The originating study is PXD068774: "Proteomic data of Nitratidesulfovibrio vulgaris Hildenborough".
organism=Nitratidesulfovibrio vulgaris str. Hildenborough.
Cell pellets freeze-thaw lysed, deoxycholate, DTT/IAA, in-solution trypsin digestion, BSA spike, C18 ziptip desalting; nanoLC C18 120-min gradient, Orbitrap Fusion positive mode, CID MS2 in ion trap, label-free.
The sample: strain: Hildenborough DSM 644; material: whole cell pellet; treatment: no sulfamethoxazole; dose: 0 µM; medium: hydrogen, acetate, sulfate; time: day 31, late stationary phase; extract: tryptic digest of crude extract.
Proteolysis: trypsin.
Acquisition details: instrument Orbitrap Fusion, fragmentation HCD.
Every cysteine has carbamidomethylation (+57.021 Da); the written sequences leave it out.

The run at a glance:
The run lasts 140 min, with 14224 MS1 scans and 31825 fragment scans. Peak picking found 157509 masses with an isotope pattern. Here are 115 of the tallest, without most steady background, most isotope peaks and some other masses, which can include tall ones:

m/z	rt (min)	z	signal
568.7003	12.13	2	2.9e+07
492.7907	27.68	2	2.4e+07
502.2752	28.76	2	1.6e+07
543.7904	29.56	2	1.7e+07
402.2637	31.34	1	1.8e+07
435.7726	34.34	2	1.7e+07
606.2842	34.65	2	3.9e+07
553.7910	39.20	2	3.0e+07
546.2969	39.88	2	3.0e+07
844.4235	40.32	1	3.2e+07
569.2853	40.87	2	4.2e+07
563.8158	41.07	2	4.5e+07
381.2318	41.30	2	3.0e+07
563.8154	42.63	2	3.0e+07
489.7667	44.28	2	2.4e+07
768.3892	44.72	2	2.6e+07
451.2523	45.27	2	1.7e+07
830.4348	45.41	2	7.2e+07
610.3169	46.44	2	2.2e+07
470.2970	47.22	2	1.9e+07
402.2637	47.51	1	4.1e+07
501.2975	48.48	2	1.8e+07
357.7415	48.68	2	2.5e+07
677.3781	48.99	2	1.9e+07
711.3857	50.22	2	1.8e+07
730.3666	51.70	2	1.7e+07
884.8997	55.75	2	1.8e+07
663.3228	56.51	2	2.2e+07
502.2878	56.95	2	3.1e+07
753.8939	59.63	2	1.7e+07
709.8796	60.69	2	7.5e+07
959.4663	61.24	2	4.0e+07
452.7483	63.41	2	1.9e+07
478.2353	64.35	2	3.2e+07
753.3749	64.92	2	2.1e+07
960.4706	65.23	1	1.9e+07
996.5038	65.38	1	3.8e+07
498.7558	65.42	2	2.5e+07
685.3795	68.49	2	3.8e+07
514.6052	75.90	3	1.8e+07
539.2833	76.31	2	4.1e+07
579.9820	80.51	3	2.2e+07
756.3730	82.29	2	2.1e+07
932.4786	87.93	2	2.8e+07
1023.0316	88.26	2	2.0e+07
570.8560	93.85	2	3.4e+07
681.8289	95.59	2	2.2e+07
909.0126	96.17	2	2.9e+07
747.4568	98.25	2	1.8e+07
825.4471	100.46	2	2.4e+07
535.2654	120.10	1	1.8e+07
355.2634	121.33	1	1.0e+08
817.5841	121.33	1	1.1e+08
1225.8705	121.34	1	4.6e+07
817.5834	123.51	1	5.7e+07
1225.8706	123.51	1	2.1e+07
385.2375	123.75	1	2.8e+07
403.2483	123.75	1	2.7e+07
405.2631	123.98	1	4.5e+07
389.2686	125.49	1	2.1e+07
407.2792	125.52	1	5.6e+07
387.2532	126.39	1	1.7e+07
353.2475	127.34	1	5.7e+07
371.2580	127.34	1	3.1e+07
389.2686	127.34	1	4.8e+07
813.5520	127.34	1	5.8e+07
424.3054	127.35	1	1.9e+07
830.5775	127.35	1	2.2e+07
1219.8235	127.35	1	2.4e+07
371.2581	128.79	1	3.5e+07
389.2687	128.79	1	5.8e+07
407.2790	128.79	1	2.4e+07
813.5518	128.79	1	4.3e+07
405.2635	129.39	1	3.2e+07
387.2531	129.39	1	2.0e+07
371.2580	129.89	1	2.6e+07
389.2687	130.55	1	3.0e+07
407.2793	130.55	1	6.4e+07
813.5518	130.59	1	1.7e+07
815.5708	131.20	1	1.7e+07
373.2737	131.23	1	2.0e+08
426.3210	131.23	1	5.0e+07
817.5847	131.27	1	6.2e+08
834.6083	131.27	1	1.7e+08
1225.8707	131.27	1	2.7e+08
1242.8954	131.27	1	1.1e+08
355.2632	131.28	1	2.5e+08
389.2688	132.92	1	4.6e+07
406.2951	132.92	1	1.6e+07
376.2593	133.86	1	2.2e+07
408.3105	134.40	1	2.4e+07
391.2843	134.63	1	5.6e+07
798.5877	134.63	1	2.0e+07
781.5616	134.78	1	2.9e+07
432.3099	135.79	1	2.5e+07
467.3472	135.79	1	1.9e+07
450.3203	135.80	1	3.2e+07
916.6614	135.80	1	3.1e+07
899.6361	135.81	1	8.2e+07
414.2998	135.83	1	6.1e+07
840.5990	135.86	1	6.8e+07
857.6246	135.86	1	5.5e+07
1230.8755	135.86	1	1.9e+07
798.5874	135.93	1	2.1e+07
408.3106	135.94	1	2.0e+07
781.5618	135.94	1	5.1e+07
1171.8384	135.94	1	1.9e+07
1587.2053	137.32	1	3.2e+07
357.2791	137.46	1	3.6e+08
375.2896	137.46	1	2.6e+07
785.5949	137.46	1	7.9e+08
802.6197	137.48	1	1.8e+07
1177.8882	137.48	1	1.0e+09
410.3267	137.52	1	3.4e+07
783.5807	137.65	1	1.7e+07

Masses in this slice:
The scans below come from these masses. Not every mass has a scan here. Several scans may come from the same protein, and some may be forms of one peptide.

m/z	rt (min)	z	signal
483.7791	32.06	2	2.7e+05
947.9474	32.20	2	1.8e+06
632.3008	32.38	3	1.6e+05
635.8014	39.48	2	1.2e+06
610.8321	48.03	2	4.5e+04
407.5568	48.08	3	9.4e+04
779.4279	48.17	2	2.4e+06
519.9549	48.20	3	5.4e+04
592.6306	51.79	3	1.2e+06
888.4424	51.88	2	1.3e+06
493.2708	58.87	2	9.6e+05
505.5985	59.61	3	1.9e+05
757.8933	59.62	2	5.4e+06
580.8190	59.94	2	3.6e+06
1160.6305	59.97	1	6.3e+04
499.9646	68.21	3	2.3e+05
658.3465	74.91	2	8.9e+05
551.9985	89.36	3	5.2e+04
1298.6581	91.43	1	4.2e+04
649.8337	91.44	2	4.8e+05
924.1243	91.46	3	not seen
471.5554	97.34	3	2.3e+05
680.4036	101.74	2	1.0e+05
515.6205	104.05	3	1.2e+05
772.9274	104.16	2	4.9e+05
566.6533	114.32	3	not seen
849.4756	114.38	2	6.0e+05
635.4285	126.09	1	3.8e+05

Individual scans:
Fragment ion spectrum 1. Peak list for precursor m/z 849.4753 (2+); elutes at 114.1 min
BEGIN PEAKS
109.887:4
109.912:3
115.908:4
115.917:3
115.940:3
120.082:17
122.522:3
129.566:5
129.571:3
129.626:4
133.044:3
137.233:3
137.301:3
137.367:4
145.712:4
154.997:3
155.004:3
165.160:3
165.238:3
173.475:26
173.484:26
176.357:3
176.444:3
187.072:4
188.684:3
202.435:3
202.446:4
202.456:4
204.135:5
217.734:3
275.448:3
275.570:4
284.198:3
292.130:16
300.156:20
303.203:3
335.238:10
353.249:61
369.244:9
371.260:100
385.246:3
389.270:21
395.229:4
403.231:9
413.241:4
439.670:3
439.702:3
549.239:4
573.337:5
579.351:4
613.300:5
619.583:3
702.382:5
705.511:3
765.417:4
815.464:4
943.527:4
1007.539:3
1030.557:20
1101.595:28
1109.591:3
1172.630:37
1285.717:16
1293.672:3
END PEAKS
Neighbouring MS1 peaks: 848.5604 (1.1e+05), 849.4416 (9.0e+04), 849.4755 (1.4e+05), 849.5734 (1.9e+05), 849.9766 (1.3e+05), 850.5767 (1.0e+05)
Matched peaks:
403.231: y3+
573.337: y5+
702.382: y6+
815.464: y7+
943.527: y8+
1030.557: y9+
1101.595: y10+
1172.630: y11+
1285.717: y12+
187.072: b2+
300.156: b3+
413.241: b4+
395.229: b4-H2O+
579.351: b6-H2O+
385.246: a4+
284.198: int(GLL)
First choice: EGLLLAASQLEGIVER (0.99)
Likely also present: SGFLNATELADYLVGK (2+, m/z 849.44): y2+ 204.135, b3+ 292.130, y3+ 303.203, y7+ 765.417, y9+ 1007.539, y12+ 1293.672

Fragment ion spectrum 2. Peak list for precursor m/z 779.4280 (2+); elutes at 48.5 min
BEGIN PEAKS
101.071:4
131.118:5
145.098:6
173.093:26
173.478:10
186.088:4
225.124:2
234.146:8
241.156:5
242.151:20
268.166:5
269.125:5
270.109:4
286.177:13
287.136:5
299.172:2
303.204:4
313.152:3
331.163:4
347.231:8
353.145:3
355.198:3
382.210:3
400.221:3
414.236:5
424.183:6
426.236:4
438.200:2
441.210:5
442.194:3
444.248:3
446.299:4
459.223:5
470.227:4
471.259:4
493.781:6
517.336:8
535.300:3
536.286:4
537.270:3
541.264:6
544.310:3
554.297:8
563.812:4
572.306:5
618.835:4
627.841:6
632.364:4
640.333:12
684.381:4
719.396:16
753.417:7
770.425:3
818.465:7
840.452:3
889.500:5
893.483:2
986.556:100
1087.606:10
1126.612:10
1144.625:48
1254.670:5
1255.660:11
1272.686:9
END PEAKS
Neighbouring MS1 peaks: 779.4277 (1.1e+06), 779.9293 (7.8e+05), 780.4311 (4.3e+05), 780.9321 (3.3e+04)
Matched peaks:
234.146: y2+
347.231: y3+
446.299: y4+
517.336: y5+
632.364: y6+
719.396: y7+
818.465: y8+
889.500: y9+
986.556: y10+
493.781: y10++
1087.606: y11+
544.310: y11++
1144.625: y12+
1272.686: y13+
173.093: b2+
286.177: b3+
414.236: b4+
471.259: b5+
572.306: b6+
535.300: y11-H2O++
1126.612: y12-H2O+
563.812: y12-H2O++
1254.670: y13-H2O+
1255.660: y13-NH3+
627.841: y13-H2O++
684.381: y14-H2O++
268.166: b3-H2O+
554.297: b6-H2O+
145.098: a2+
770.425: precursor-H2O++
186.088: int(QG)
242.151: int(IQ)
269.125: int(QGT-H2O)
287.136: int(QGT)
299.172: int(IQG)
355.198: int(PAVS)
400.221: int(IQGT)
470.227: int(PAVSD)
541.264: int(PAVSDA)
101.071: immonium Q
First choice: TAIQGTPAVSDAVLSK (0.99)

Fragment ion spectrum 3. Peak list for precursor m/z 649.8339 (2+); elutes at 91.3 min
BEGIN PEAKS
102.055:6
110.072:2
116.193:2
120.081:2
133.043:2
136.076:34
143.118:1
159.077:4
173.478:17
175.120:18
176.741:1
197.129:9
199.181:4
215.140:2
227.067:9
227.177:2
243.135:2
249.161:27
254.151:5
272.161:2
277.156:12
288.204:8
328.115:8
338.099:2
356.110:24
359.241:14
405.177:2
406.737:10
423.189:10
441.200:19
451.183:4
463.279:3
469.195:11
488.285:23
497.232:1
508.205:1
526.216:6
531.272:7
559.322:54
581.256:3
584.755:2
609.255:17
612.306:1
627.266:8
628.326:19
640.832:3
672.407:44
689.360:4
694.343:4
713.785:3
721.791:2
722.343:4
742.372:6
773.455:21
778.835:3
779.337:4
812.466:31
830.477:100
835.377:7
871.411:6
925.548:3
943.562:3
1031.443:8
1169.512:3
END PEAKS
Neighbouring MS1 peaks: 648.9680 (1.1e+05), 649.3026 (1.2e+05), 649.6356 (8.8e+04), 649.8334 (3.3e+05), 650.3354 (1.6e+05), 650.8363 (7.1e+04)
Matched peaks:
175.120: y1+
288.204: y2+
359.241: y3+
488.285: y4+
559.322: y5+
672.407: y6+
773.455: y7+
830.477: y8+
943.562: y9+
227.067: b2+
356.110: b3+
469.195: b4+
526.216: b5+
627.266: b6+
812.466: y8-H2O+
406.737: y8-H2O++
925.548: y9-H2O+
463.279: y9-H2O++
338.099: b3-H2O+
451.183: b4-H2O+
508.205: b5-H2O+
609.255: b6-H2O+
722.343: b7-H2O+
328.115: a3+
441.200: a4+
640.832: precursor-H2O++
159.077: int(GT)
197.129: int(TL-H2O)
215.140: int(TL)
243.135: int(EI)
254.151: int(IGT-H2O)
272.161: int(IGT)
102.055: immonium E
First choice: [-17.0265]-QDEIGTLAEALR (0.99)
Likely also present: YLLLCNHCENPPCVR (3+, m/z 648.97): b2+ 277.156, y4+ 531.272, y5+ 628.326, y6+ 742.372, y7+ 871.411, y8+ 1031.443

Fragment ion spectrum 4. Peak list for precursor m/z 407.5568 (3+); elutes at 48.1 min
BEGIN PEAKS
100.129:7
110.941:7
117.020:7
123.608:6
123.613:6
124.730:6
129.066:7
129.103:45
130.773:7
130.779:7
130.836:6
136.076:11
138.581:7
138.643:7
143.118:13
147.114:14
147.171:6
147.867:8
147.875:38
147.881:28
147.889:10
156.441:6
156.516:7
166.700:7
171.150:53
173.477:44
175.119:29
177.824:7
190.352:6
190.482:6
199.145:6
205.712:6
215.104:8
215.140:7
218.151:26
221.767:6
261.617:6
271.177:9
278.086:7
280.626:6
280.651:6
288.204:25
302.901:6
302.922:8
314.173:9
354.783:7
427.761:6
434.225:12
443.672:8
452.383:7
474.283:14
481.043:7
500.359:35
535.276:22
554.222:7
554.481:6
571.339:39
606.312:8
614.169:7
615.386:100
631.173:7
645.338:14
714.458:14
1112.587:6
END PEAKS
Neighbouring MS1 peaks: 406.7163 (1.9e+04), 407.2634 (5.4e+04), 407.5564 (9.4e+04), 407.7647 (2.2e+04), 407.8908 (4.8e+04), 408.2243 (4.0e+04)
Matched peaks:
147.114: y1+
218.151: y2+
434.225: y4+
535.276: y5+
606.312: y6+
129.103: y1-H2O+
First choice: LKEMIATSEAK (0.90)

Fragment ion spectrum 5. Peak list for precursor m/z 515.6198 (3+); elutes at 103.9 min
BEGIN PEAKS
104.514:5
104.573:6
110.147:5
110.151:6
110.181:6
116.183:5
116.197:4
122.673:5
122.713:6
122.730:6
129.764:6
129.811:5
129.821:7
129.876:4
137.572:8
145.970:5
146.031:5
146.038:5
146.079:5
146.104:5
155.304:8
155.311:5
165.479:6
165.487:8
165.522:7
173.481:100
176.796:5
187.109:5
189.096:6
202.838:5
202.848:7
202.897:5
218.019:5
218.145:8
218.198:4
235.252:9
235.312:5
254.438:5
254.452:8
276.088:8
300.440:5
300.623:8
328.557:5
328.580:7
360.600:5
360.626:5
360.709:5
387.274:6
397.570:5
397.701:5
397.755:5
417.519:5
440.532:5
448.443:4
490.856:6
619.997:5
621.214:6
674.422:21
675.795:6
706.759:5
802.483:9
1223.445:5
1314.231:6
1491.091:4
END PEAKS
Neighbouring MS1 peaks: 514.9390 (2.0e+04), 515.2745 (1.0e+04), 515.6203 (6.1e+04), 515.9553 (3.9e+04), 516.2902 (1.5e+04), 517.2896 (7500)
Matched peaks:
387.274: y3+
674.422: y6+
802.483: y7+
First choice: NLEAALMQSSILVR (0.60); or something unlisted (0.40)

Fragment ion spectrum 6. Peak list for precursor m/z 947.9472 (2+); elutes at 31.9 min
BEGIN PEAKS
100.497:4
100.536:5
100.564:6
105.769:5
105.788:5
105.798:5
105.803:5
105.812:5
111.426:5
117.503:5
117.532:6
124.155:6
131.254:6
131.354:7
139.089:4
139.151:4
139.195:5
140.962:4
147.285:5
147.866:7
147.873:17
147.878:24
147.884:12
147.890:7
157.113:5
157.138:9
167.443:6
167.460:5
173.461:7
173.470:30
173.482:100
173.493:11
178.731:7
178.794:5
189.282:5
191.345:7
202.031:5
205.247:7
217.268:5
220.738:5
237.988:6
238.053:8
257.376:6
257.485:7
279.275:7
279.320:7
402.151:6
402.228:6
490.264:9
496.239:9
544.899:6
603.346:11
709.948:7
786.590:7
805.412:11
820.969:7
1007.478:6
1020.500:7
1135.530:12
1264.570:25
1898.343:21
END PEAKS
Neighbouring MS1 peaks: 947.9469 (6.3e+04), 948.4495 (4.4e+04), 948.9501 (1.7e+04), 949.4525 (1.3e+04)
Matched peaks:
490.264: y5+
603.346: y6+
805.412: y8+
1020.500: y10+
1135.530: y11+
1264.570: y12+
First choice: ELSTTVEDSQSDIGSQAK (0.90)

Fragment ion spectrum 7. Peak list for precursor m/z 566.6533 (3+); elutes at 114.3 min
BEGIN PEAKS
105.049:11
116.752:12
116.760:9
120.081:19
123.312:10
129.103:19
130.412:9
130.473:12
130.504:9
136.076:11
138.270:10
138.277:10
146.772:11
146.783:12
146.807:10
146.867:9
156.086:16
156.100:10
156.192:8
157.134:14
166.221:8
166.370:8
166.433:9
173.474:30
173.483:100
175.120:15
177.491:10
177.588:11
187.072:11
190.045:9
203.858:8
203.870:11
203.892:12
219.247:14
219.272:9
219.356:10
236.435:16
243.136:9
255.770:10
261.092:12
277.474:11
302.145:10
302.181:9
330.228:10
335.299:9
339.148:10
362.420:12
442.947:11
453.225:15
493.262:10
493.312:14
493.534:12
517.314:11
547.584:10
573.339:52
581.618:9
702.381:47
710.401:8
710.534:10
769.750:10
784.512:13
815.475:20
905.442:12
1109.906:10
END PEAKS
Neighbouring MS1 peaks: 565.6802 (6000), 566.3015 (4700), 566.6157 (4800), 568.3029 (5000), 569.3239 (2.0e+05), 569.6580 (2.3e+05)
Same neutral mass as scan 1, in a different charge state and at about the same time. Recurring here: scan 1's b2+, y5+, y6+ and y7+.
Matched peaks:
175.120: y1+
573.339: y5+
702.381: y6+
815.475: y7+
187.072: b2+
First choice: EGLLLAASQLEGIVER (0.90)

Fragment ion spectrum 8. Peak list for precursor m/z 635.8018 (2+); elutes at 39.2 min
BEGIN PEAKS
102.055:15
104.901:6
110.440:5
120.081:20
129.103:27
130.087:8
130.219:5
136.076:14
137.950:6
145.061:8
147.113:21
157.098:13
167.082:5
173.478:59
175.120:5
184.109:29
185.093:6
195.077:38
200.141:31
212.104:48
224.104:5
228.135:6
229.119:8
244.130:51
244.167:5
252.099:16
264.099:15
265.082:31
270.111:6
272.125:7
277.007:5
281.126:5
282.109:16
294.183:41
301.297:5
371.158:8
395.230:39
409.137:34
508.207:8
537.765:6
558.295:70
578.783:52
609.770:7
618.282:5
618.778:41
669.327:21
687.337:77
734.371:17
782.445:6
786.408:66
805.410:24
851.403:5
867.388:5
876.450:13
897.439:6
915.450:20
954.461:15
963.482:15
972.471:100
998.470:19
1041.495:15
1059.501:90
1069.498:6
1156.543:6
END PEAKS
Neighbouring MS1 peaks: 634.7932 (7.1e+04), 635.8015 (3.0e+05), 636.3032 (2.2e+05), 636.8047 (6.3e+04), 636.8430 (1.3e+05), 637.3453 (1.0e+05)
Matched peaks:
147.113: y1+
294.183: y2+
395.230: y3+
558.295: y4+
687.337: y5+
786.408: y6+
915.450: y7+
972.471: y8+
1059.501: y9+
578.783: y10++
212.104: b2+
129.103: y1-H2O+
130.087: y1-NH3+
669.327: y5-H2O+
897.439: y7-H2O+
954.461: y8-H2O+
1041.495: y9-H2O+
195.077: b2-NH3+
281.126: b3-H2O+
282.109: b3-NH3+
184.109: a2+
145.061: int(SG)
157.098: int(PS-CO)
167.082: int(PS-H2O)
185.093: int(PS)
229.119: int(EV)
371.158: int(PSGE)
102.055: immonium E
120.081: immonium F
136.076: immonium Y
First choice: NPSGEVEYTFK (0.99)

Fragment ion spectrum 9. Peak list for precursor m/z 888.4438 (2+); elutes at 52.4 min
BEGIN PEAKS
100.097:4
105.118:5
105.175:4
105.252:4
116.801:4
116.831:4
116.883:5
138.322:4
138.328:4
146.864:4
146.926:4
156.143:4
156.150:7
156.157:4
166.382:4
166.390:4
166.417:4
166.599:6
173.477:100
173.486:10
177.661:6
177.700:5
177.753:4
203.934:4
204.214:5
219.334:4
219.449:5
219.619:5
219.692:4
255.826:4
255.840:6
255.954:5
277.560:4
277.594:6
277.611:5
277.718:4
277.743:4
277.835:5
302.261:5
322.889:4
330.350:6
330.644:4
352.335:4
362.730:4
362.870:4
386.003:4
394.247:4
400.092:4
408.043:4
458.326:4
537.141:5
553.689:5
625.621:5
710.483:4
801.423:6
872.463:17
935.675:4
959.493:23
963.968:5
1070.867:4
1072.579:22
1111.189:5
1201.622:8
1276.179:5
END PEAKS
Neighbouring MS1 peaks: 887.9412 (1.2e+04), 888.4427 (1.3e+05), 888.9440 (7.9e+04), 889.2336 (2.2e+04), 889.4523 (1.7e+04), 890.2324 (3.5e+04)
Matched peaks:
801.423: y7+
872.463: y8+
959.493: y9+
1072.579: y10+
1201.622: y11+
First choice: ISSASEELSAQVEQAAR (0.90)

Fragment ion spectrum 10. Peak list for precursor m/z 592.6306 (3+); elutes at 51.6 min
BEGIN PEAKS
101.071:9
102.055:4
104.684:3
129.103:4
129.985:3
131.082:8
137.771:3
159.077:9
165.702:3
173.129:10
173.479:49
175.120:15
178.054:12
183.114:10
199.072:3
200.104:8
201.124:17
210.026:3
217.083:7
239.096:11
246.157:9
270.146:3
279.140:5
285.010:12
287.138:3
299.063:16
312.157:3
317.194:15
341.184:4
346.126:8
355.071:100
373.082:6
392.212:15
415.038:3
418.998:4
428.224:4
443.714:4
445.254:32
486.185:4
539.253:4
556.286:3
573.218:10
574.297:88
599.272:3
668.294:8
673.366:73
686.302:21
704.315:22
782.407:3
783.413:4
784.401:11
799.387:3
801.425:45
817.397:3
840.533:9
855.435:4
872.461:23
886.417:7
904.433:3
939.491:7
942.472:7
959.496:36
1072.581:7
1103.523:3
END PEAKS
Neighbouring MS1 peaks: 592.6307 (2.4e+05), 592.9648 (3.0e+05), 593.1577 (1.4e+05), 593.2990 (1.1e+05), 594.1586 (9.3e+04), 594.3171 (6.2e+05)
Same neutral mass as scan 9, at another charge. Recurring here: that scan's y7+, y8+, y9+ and y10+.
Matched peaks:
175.120: y1+
246.157: y2+
317.194: y3+
445.254: y4+
574.297: y5+
673.366: y6+
801.425: y7+
872.461: y8+
959.496: y9+
1072.581: y10+
201.124: b2+
704.315: b7+
817.397: b8+
904.433: b9+
1103.523: b11+
428.224: y4-NH3+
556.286: y5-H2O+
279.140: y5-NH3++
783.413: y7-H2O+
784.401: y7-NH3+
392.212: y7-H2O++
855.435: y8-NH3+
942.472: y9-NH3+
183.114: b2-H2O+
270.146: b3-H2O+
341.184: b4-H2O+
686.302: b7-H2O+
799.387: b8-H2O+
886.417: b9-H2O+
173.129: a2+
131.082: int(SA-CO)
159.077: int(SA)
199.072: int(SE-H2O)
200.104: int(AQ)
217.083: int(SE)
287.138: int(SAQ)
346.126: int(SEE)
101.071: immonium Q
102.055: immonium E
First choice: ISSASEELSAQVEQAAR (0.99)

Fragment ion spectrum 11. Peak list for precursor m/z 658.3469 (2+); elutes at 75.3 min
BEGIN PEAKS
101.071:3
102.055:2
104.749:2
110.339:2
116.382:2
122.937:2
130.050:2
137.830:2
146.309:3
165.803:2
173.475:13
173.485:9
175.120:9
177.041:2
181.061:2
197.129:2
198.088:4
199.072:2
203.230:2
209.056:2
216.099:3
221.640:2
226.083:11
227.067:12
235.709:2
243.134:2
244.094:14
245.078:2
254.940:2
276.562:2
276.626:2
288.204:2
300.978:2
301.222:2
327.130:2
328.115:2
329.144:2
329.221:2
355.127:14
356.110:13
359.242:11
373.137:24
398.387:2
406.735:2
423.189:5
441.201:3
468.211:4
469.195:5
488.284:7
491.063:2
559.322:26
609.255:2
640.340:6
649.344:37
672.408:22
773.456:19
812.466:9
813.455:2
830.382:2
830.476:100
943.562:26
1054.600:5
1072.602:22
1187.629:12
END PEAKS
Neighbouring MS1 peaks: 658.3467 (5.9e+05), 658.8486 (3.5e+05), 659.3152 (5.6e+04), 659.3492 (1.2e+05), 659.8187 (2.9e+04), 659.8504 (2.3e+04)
Against scan 3, the neutral mass is about 17.03 Da heavier. The peaks in common include scan 3's y2+, y3+, y4+, y5+, y6+, y7+, y8+ and y9+. Shifted by that mass: that scan's b2+ to 244.094, b3+ to 373.137.
Matched peaks:
175.120: y1+
288.204: y2+
359.242: y3+
488.284: y4+
559.322: y5+
672.408: y6+
773.456: y7+
830.476: y8+
943.562: y9+
1072.602: y10+
1187.629: y11+
244.094: b2+
373.137: b3+
812.466: y8-H2O+
813.455: y8-NH3+
406.735: y8-H2O++
1054.600: y10-H2O+
226.083: b2-H2O+
227.067: b2-NH3+
355.127: b3-H2O+
356.110: b3-NH3+
468.211: b4-H2O+
469.195: b4-NH3+
101.071: a1+
216.099: a2+
649.344: precursor-H2O++
243.134: int(EI)
245.078: int(DE)
102.055: immonium E
First choice: QDEIGTLAEALR (0.99)

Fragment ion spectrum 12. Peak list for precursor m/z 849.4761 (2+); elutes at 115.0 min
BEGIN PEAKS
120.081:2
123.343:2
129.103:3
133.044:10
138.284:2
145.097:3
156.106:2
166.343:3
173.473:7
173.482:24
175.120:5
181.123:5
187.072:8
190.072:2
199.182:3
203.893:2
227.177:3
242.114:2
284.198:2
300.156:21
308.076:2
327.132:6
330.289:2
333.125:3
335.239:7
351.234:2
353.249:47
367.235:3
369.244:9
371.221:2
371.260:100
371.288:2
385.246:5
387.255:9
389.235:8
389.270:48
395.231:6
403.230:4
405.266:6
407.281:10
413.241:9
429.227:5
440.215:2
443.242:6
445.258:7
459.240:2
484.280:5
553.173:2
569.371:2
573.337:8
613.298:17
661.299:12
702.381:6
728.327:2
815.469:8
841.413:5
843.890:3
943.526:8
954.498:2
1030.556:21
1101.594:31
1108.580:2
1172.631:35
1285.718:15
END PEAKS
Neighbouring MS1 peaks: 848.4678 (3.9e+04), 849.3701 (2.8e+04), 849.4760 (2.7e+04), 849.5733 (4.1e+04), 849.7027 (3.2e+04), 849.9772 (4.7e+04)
Same neutral mass as scan 7, at another charge. The peaks in common include that scan's b2+, y1+, y5+, y6+ and y7+.
Matched peaks:
175.120: y1+
403.230: y3+
573.337: y5+
702.381: y6+
815.469: y7+
943.526: y8+
1030.556: y9+
1101.594: y10+
1172.631: y11+
1285.718: y12+
187.072: b2+
300.156: b3+
413.241: b4+
395.231: b4-H2O+
385.246: a4+
284.198: int(GLL)
First choice: EGLLLAASQLEGIVER (0.99)

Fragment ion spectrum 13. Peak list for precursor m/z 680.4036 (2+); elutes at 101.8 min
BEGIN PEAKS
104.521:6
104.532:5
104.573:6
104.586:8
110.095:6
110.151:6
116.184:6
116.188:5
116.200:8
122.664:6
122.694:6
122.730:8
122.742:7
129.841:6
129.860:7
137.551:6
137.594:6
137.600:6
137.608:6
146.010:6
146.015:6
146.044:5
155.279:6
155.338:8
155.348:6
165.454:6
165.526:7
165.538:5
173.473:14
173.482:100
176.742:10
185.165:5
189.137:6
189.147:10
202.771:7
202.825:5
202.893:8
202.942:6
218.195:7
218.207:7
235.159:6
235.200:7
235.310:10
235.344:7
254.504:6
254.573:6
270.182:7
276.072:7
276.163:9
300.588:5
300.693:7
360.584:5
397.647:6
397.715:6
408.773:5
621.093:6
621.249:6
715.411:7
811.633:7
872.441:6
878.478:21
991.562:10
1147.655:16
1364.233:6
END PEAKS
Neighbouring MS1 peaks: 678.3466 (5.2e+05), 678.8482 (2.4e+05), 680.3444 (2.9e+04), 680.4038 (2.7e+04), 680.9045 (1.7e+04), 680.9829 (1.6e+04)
Matched peaks:
715.411: y7+
878.478: y8+
991.562: y9+
1147.655: y11+
270.182: b3+
185.165: a2+
First choice: VIGVIYGAIDLAR (0.90)

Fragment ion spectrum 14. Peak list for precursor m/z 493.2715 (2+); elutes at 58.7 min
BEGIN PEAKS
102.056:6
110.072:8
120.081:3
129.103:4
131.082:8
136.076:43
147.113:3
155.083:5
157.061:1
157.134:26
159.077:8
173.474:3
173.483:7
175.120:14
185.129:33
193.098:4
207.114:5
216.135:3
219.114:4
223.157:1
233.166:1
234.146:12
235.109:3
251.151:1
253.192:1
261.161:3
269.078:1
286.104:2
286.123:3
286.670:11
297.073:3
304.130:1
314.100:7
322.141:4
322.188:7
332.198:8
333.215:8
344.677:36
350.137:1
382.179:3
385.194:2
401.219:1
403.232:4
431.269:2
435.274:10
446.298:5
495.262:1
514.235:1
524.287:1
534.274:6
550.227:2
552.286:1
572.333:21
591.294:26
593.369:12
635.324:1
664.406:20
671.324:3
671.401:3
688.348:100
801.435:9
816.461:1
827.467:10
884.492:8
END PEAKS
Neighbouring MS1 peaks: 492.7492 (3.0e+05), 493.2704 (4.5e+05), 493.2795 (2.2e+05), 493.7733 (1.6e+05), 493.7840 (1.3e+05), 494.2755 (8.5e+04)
Matched peaks:
147.113: y1+
234.146: y2+
333.215: y3+
446.298: y4+
593.369: y5+
664.406: y6+
827.467: y7+
884.492: y8+
159.077: b2+
322.141: b3+
129.103: y1-H2O+
216.135: y2-H2O+
304.130: b3-H2O+
635.324: b6-H2O+
131.082: a2+
332.198: int(AFL)
382.179: int(YAF)
431.269: int(AFLV)
495.262: int(YAFL)
120.081: immonium F
136.076: immonium Y
First choice: TGYAFLVSK (0.99)
Likely also present: ALLPGMVER (2+, m/z 493.28): y1+ 175.120, b2+ 185.129, y3+ 403.232, y4+ 534.274, y5+ 591.294, y6+ 688.348, y7+ 801.435

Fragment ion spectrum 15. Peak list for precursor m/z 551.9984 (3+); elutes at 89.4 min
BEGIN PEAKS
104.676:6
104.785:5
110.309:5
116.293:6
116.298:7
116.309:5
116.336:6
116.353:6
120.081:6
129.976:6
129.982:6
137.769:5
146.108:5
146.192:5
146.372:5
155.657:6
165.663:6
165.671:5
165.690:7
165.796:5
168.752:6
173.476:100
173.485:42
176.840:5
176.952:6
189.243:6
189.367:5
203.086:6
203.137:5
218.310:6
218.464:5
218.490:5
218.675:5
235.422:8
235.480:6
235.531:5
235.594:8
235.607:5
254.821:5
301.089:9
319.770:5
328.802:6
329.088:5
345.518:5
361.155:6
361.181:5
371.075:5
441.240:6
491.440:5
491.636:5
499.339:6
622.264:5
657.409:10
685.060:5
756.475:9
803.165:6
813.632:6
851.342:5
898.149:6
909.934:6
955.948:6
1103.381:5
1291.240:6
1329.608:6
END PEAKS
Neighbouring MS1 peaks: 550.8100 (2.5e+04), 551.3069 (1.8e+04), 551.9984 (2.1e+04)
Matched peaks:
499.339: y4+
657.409: y6+
756.475: y7+
441.240: b8-NH3++
120.081: immonium F
First choice: VNNKPVFVVASPVKR (0.60); or something unlisted (0.40)

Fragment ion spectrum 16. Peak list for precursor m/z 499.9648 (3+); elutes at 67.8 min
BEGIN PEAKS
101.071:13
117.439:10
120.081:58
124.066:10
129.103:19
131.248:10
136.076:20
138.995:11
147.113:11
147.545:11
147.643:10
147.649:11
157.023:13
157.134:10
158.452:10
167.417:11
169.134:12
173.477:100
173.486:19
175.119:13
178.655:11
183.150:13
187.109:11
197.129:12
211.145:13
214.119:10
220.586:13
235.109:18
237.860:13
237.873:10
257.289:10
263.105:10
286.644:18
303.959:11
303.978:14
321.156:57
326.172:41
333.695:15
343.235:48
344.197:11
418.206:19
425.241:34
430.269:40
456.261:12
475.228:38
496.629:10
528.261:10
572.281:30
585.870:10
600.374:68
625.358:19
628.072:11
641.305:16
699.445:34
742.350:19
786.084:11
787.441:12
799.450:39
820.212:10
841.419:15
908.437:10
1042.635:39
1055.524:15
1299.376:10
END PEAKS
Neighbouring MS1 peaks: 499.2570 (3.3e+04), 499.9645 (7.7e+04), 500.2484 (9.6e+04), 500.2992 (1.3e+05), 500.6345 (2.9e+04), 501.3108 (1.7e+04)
Matched peaks:
147.113: y1+
343.235: y3+
430.269: y4+
600.374: y6+
699.445: y7+
1042.635: y10+
585.870: y11++
214.119: b2+
456.261: b4+
799.450: b7+
129.103: y1-H2O+
344.197: int(PVF)
120.081: immonium F
First choice: VNNKPVFVVASPVK (0.99)

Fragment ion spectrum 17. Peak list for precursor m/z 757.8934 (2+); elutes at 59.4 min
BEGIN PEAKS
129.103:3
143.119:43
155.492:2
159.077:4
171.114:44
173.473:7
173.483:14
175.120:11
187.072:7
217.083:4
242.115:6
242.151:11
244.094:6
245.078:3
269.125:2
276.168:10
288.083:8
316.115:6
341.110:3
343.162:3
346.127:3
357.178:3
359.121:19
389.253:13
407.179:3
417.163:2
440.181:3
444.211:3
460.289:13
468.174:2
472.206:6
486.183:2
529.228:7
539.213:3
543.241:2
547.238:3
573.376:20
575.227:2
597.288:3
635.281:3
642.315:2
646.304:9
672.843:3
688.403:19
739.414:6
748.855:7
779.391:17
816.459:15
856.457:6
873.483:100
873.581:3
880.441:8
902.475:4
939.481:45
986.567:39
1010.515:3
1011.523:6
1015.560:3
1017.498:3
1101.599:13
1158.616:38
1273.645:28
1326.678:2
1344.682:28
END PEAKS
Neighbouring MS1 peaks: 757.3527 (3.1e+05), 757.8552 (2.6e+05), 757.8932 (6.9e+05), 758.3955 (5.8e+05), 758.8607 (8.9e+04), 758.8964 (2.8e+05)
Matched peaks:
175.120: y1+
276.168: y2+
389.253: y3+
460.289: y4+
573.376: y5+
688.403: y6+
816.459: y7+
873.483: y8+
986.567: y9+
1101.599: y10+
1158.616: y11+
1273.645: y12+
1344.682: y13+
672.843: y13++
171.114: b2+
242.151: b3+
357.178: b4+
529.228: b6+
642.315: b7+
856.457: y8-NH3+
1326.678: y13-H2O+
143.119: a2+
159.077: int(AD-CO)
187.072: int(AD)
244.094: int(QD)
288.083: int(DGD)
343.162: int(VADG)
359.121: int(ADGD)
First choice: AVADGDLGQDLALTR (0.99)

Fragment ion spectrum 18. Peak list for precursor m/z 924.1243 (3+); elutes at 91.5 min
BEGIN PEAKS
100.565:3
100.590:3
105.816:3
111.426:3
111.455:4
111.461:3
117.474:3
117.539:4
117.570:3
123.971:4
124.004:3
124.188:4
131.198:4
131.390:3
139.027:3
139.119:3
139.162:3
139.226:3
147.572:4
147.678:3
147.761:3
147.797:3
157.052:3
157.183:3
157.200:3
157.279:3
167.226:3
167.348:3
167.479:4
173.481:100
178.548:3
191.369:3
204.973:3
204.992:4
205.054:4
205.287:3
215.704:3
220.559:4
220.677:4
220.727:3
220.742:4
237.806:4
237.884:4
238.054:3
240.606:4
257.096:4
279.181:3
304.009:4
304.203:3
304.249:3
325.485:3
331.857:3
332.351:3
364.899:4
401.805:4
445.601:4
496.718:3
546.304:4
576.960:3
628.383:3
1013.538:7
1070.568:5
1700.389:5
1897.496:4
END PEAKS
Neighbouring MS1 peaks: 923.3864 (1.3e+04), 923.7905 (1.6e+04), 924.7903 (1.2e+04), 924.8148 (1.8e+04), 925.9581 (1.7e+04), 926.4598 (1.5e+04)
Matched peaks:
546.304: y5+
1013.538: y10+
1070.568: y11+
First choice: DTLEEYSTYQSLAVVGPDGVVVASNR at M+1 (0.60); or something unlisted (0.40)

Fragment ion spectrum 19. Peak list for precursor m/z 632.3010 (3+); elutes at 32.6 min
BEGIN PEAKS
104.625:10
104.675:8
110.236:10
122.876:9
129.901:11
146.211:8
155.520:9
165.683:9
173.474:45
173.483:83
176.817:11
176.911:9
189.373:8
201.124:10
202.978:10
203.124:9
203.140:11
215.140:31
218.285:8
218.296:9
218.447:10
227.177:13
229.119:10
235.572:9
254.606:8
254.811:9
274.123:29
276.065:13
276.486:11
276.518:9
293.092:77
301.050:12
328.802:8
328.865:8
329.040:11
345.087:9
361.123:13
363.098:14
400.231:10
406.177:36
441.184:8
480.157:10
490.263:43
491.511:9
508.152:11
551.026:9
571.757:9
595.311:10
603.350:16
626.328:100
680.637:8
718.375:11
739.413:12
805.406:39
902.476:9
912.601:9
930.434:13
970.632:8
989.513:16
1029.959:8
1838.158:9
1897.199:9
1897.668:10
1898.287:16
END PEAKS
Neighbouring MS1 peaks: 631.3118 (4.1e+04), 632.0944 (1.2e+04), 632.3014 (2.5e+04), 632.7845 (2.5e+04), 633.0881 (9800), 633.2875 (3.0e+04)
The same neutral mass as scan 6, at another charge. Shared peaks include that scan's y5+, y6+ and y8+.
Matched peaks:
490.263: y5+
603.350: y6+
718.375: y7+
805.406: y8+
201.124: y2-NH3+
215.140: a2+
First choice: ELSTTVEDSQSDIGSQAK (0.60); or something unlisted (0.40)

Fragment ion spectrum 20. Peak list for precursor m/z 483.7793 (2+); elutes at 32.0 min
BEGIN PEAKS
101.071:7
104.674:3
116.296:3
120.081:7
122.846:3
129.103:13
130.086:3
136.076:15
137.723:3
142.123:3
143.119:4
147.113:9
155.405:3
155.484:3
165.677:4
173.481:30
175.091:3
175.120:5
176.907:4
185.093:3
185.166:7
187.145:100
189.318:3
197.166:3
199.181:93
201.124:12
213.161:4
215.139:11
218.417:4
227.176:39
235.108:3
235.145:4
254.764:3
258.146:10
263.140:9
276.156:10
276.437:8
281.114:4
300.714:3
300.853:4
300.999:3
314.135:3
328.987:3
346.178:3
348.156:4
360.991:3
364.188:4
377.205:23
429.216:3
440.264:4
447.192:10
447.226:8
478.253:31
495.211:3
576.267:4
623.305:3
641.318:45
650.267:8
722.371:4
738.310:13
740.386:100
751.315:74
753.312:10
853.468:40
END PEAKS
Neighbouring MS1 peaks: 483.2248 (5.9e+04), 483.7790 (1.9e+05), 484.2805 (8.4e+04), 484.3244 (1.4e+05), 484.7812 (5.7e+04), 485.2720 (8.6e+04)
Matched peaks:
147.113: y1+
276.156: y2+
377.205: y3+
478.253: y4+
641.318: y5+
740.386: y6+
853.468: y7+
227.176: b2+
129.103: y1-H2O+
130.086: y1-NH3+
258.146: y2-H2O+
623.305: y5-H2O+
722.371: y6-H2O+
199.181: a2+
185.166: int(LV-CO)
213.161: int(LV)
235.145: int(VY-CO)
263.140: int(VY)
346.178: int(VYT-H2O)
364.188: int(VYT)
495.211: int(YTTE)
136.076: immonium Y
First choice: ILVYTTEK (0.99)

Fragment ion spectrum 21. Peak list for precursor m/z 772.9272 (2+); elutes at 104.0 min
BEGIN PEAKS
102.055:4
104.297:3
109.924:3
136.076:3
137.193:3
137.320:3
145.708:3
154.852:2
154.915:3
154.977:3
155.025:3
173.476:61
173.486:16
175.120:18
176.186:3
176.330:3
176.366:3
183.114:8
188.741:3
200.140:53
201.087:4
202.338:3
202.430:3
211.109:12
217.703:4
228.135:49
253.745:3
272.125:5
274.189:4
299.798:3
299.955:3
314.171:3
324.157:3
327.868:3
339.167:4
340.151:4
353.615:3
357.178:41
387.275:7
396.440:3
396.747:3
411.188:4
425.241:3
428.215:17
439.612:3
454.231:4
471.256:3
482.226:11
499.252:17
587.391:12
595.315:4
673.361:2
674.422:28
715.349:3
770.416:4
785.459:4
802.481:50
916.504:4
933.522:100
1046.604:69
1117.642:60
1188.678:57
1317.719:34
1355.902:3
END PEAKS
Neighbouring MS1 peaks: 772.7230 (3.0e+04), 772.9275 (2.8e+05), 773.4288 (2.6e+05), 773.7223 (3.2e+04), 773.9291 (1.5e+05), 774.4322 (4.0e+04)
Matched peaks:
175.120: y1+
274.189: y2+
387.275: y3+
587.391: y5+
674.422: y6+
802.481: y7+
933.522: y8+
1046.604: y9+
1117.642: y10+
1188.678: y11+
1317.719: y12+
228.135: b2+
357.178: b3+
428.215: b4+
499.252: b5+
785.459: y7-NH3+
211.109: b2-NH3+
339.167: b3-H2O+
340.151: b3-NH3+
411.188: b4-NH3+
482.226: b5-NH3+
595.315: b6-NH3+
200.140: a2+
471.256: a5+
201.087: int(EA)
272.125: int(EAA)
314.171: int(LEA)
102.055: immonium E
First choice: NLEAALMQSSILVR (0.99)

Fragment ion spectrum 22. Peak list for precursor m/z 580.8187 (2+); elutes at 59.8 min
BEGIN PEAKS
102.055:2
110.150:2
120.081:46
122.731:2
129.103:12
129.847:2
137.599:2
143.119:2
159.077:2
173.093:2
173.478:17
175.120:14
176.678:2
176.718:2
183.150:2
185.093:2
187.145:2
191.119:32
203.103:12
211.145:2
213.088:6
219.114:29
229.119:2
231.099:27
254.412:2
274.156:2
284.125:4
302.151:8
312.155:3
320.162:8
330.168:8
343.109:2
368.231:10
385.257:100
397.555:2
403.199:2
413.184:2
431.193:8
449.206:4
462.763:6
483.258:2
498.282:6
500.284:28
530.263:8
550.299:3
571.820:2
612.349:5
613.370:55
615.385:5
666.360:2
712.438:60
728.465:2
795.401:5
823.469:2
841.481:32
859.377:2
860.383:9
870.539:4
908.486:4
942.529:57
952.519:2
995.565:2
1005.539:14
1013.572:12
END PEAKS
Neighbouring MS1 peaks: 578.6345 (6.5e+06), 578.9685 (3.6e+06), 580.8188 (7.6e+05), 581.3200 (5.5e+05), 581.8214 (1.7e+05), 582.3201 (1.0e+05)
Matched peaks:
175.120: y1+
385.257: y3+
500.284: y4+
613.370: y5+
712.438: y6+
841.481: y7+
942.529: y8+
1013.572: y9+
219.114: b2+
320.162: b3+
449.206: b4+
368.231: y3-NH3+
483.258: y4-NH3+
823.469: y7-H2O+
462.763: y8-H2O++
995.565: y9-H2O+
498.282: y9-H2O++
302.151: b3-H2O+
431.193: b4-H2O+
530.263: b5-H2O+
191.119: a2+
571.820: precursor-H2O++
173.093: int(AT)
183.150: int(PI-CO)
185.093: int(DP-CO)
203.103: int(TE-CO)
211.145: int(PI)
213.088: int(DP)
229.119: int(EV)
231.099: int(TE)
312.155: int(TEV-H2O)
330.168: int(TEV)
102.055: immonium E
120.081: immonium F
First choice: FATEVIDPIR (0.99)

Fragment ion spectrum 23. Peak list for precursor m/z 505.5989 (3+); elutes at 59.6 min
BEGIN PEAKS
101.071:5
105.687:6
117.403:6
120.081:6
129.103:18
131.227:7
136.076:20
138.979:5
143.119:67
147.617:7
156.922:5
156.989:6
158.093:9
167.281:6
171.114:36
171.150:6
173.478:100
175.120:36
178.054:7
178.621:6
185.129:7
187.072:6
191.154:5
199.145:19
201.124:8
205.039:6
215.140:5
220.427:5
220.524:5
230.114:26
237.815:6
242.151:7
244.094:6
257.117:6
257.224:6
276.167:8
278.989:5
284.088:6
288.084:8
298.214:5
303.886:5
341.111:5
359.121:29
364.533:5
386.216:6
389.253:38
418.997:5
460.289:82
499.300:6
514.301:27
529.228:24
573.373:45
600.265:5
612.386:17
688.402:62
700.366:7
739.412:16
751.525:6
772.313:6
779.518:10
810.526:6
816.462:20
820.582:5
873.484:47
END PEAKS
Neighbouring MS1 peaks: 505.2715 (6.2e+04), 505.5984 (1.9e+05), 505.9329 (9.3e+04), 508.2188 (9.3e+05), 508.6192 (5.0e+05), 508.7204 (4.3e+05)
The same neutral mass as scan 17, at another charge and at about the same time. Shared peaks include scan 17's y1+, y2+, y3+, y4+, y5+, y6+, y7+ and y8+.
Matched peaks:
175.120: y1+
276.167: y2+
389.253: y3+
460.289: y4+
573.373: y5+
688.402: y6+
816.462: y7+
873.484: y8+
171.114: b2+
242.151: b3+
529.228: b6+
158.093: y1-NH3+
143.119: a2+
185.129: int(LA)
187.072: int(AD)
215.140: int(LT)
244.094: int(QD)
288.084: int(DGD)
359.121: int(ADGD)
101.071: immonium Q
First choice: AVADGDLGQDLALTR (0.99)
Likely also present: VVVVLLPGGR (2+, m/z 504.83): b2+ 199.145, b3+ 298.214, y4+ 386.216, y5+ 499.300, y6+ 612.386, y8+ 810.526

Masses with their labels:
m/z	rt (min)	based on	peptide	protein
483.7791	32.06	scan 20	ILVYTTEK	Methyl-accepting chemotaxis protein (Q72EH0)
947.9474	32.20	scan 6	ELSTTVEDSQSDIGSQAK	Methyl-accepting chemotaxis protein (Q72EH0)
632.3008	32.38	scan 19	ELSTTVEDSQSDIGSQAK (uncertain)	Methyl-accepting chemotaxis protein (Q72EH0), if the peptide is right
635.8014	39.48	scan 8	NPSGEVEYTFK	Methyl-accepting chemotaxis protein (Q72EH0)
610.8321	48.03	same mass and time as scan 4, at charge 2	LKEMIATSEAK	Methyl-accepting chemotaxis protein (Q72EH0)
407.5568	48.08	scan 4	LKEMIATSEAK	Methyl-accepting chemotaxis protein (Q72EH0)
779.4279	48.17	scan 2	TAIQGTPAVSDAVLSK	Methyl-accepting chemotaxis protein (Q72EH0)
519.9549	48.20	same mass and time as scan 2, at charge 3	TAIQGTPAVSDAVLSK	Methyl-accepting chemotaxis protein (Q72EH0)
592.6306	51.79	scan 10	ISSASEELSAQVEQAAR	Methyl-accepting chemotaxis protein (Q72EH0)
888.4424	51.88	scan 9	ISSASEELSAQVEQAAR	Methyl-accepting chemotaxis protein (Q72EH0)
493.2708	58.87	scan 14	TGYAFLVSK	Methyl-accepting chemotaxis protein (Q72EH0)
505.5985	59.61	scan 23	AVADGDLGQDLALTR	Methyl-accepting chemotaxis protein (Q72EH0)
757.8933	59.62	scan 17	AVADGDLGQDLALTR	Methyl-accepting chemotaxis protein (Q72EH0)
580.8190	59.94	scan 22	FATEVIDPIR	Methyl-accepting chemotaxis protein (Q72EH0)
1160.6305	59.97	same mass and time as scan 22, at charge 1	FATEVIDPIR	Methyl-accepting chemotaxis protein (Q72EH0)
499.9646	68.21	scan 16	VNNKPVFVVASPVK	Methyl-accepting chemotaxis protein (Q72EH0)
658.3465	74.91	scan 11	QDEIGTLAEALR	Methyl-accepting chemotaxis protein (Q72EH0)
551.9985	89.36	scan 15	VNNKPVFVVASPVKR (uncertain)	Methyl-accepting chemotaxis protein (Q72EH0), if the peptide is right
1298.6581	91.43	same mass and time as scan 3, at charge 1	[-17.0265]-QDEIGTLAEALR	Methyl-accepting chemotaxis protein (Q72EH0)
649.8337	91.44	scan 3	[-17.0265]-QDEIGTLAEALR	Methyl-accepting chemotaxis protein (Q72EH0)
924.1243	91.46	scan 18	DTLEEYSTYQSLAVVGPDGVVVASNR at M+1 (uncertain)	Methyl-accepting chemotaxis protein (Q72EH0), if the peptide is right
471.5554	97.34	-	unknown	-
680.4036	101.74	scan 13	VIGVIYGAIDLAR	Methyl-accepting chemotaxis protein (Q72EH0)
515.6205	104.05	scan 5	NLEAALMQSSILVR (uncertain)	Methyl-accepting chemotaxis protein (Q72EH0), if the peptide is right
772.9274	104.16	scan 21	NLEAALMQSSILVR	Methyl-accepting chemotaxis protein (Q72EH0)
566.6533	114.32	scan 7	EGLLLAASQLEGIVER	Methyl-accepting chemotaxis protein (Q72EH0)
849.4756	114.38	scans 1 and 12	EGLLLAASQLEGIVER	Methyl-accepting chemotaxis protein (Q72EH0)
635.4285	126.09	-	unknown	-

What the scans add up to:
- Scans 1, 2, 3, 4, 6, 7, 8, 9, 10, 11, 12, 13, 14, 16, 17, 20, 21, 22 and 23: 14 peptides of Methyl-accepting chemotaxis protein (DVU_0608, Q72EH0). These scans cover residues 35-48, 54-71, 138-167, 172-194, 198-206, 236-246, 251-258, 319-345, 351-361 and 392-424 of its 677 residues. Scans 5, 15, 18 and 19 may belong here too.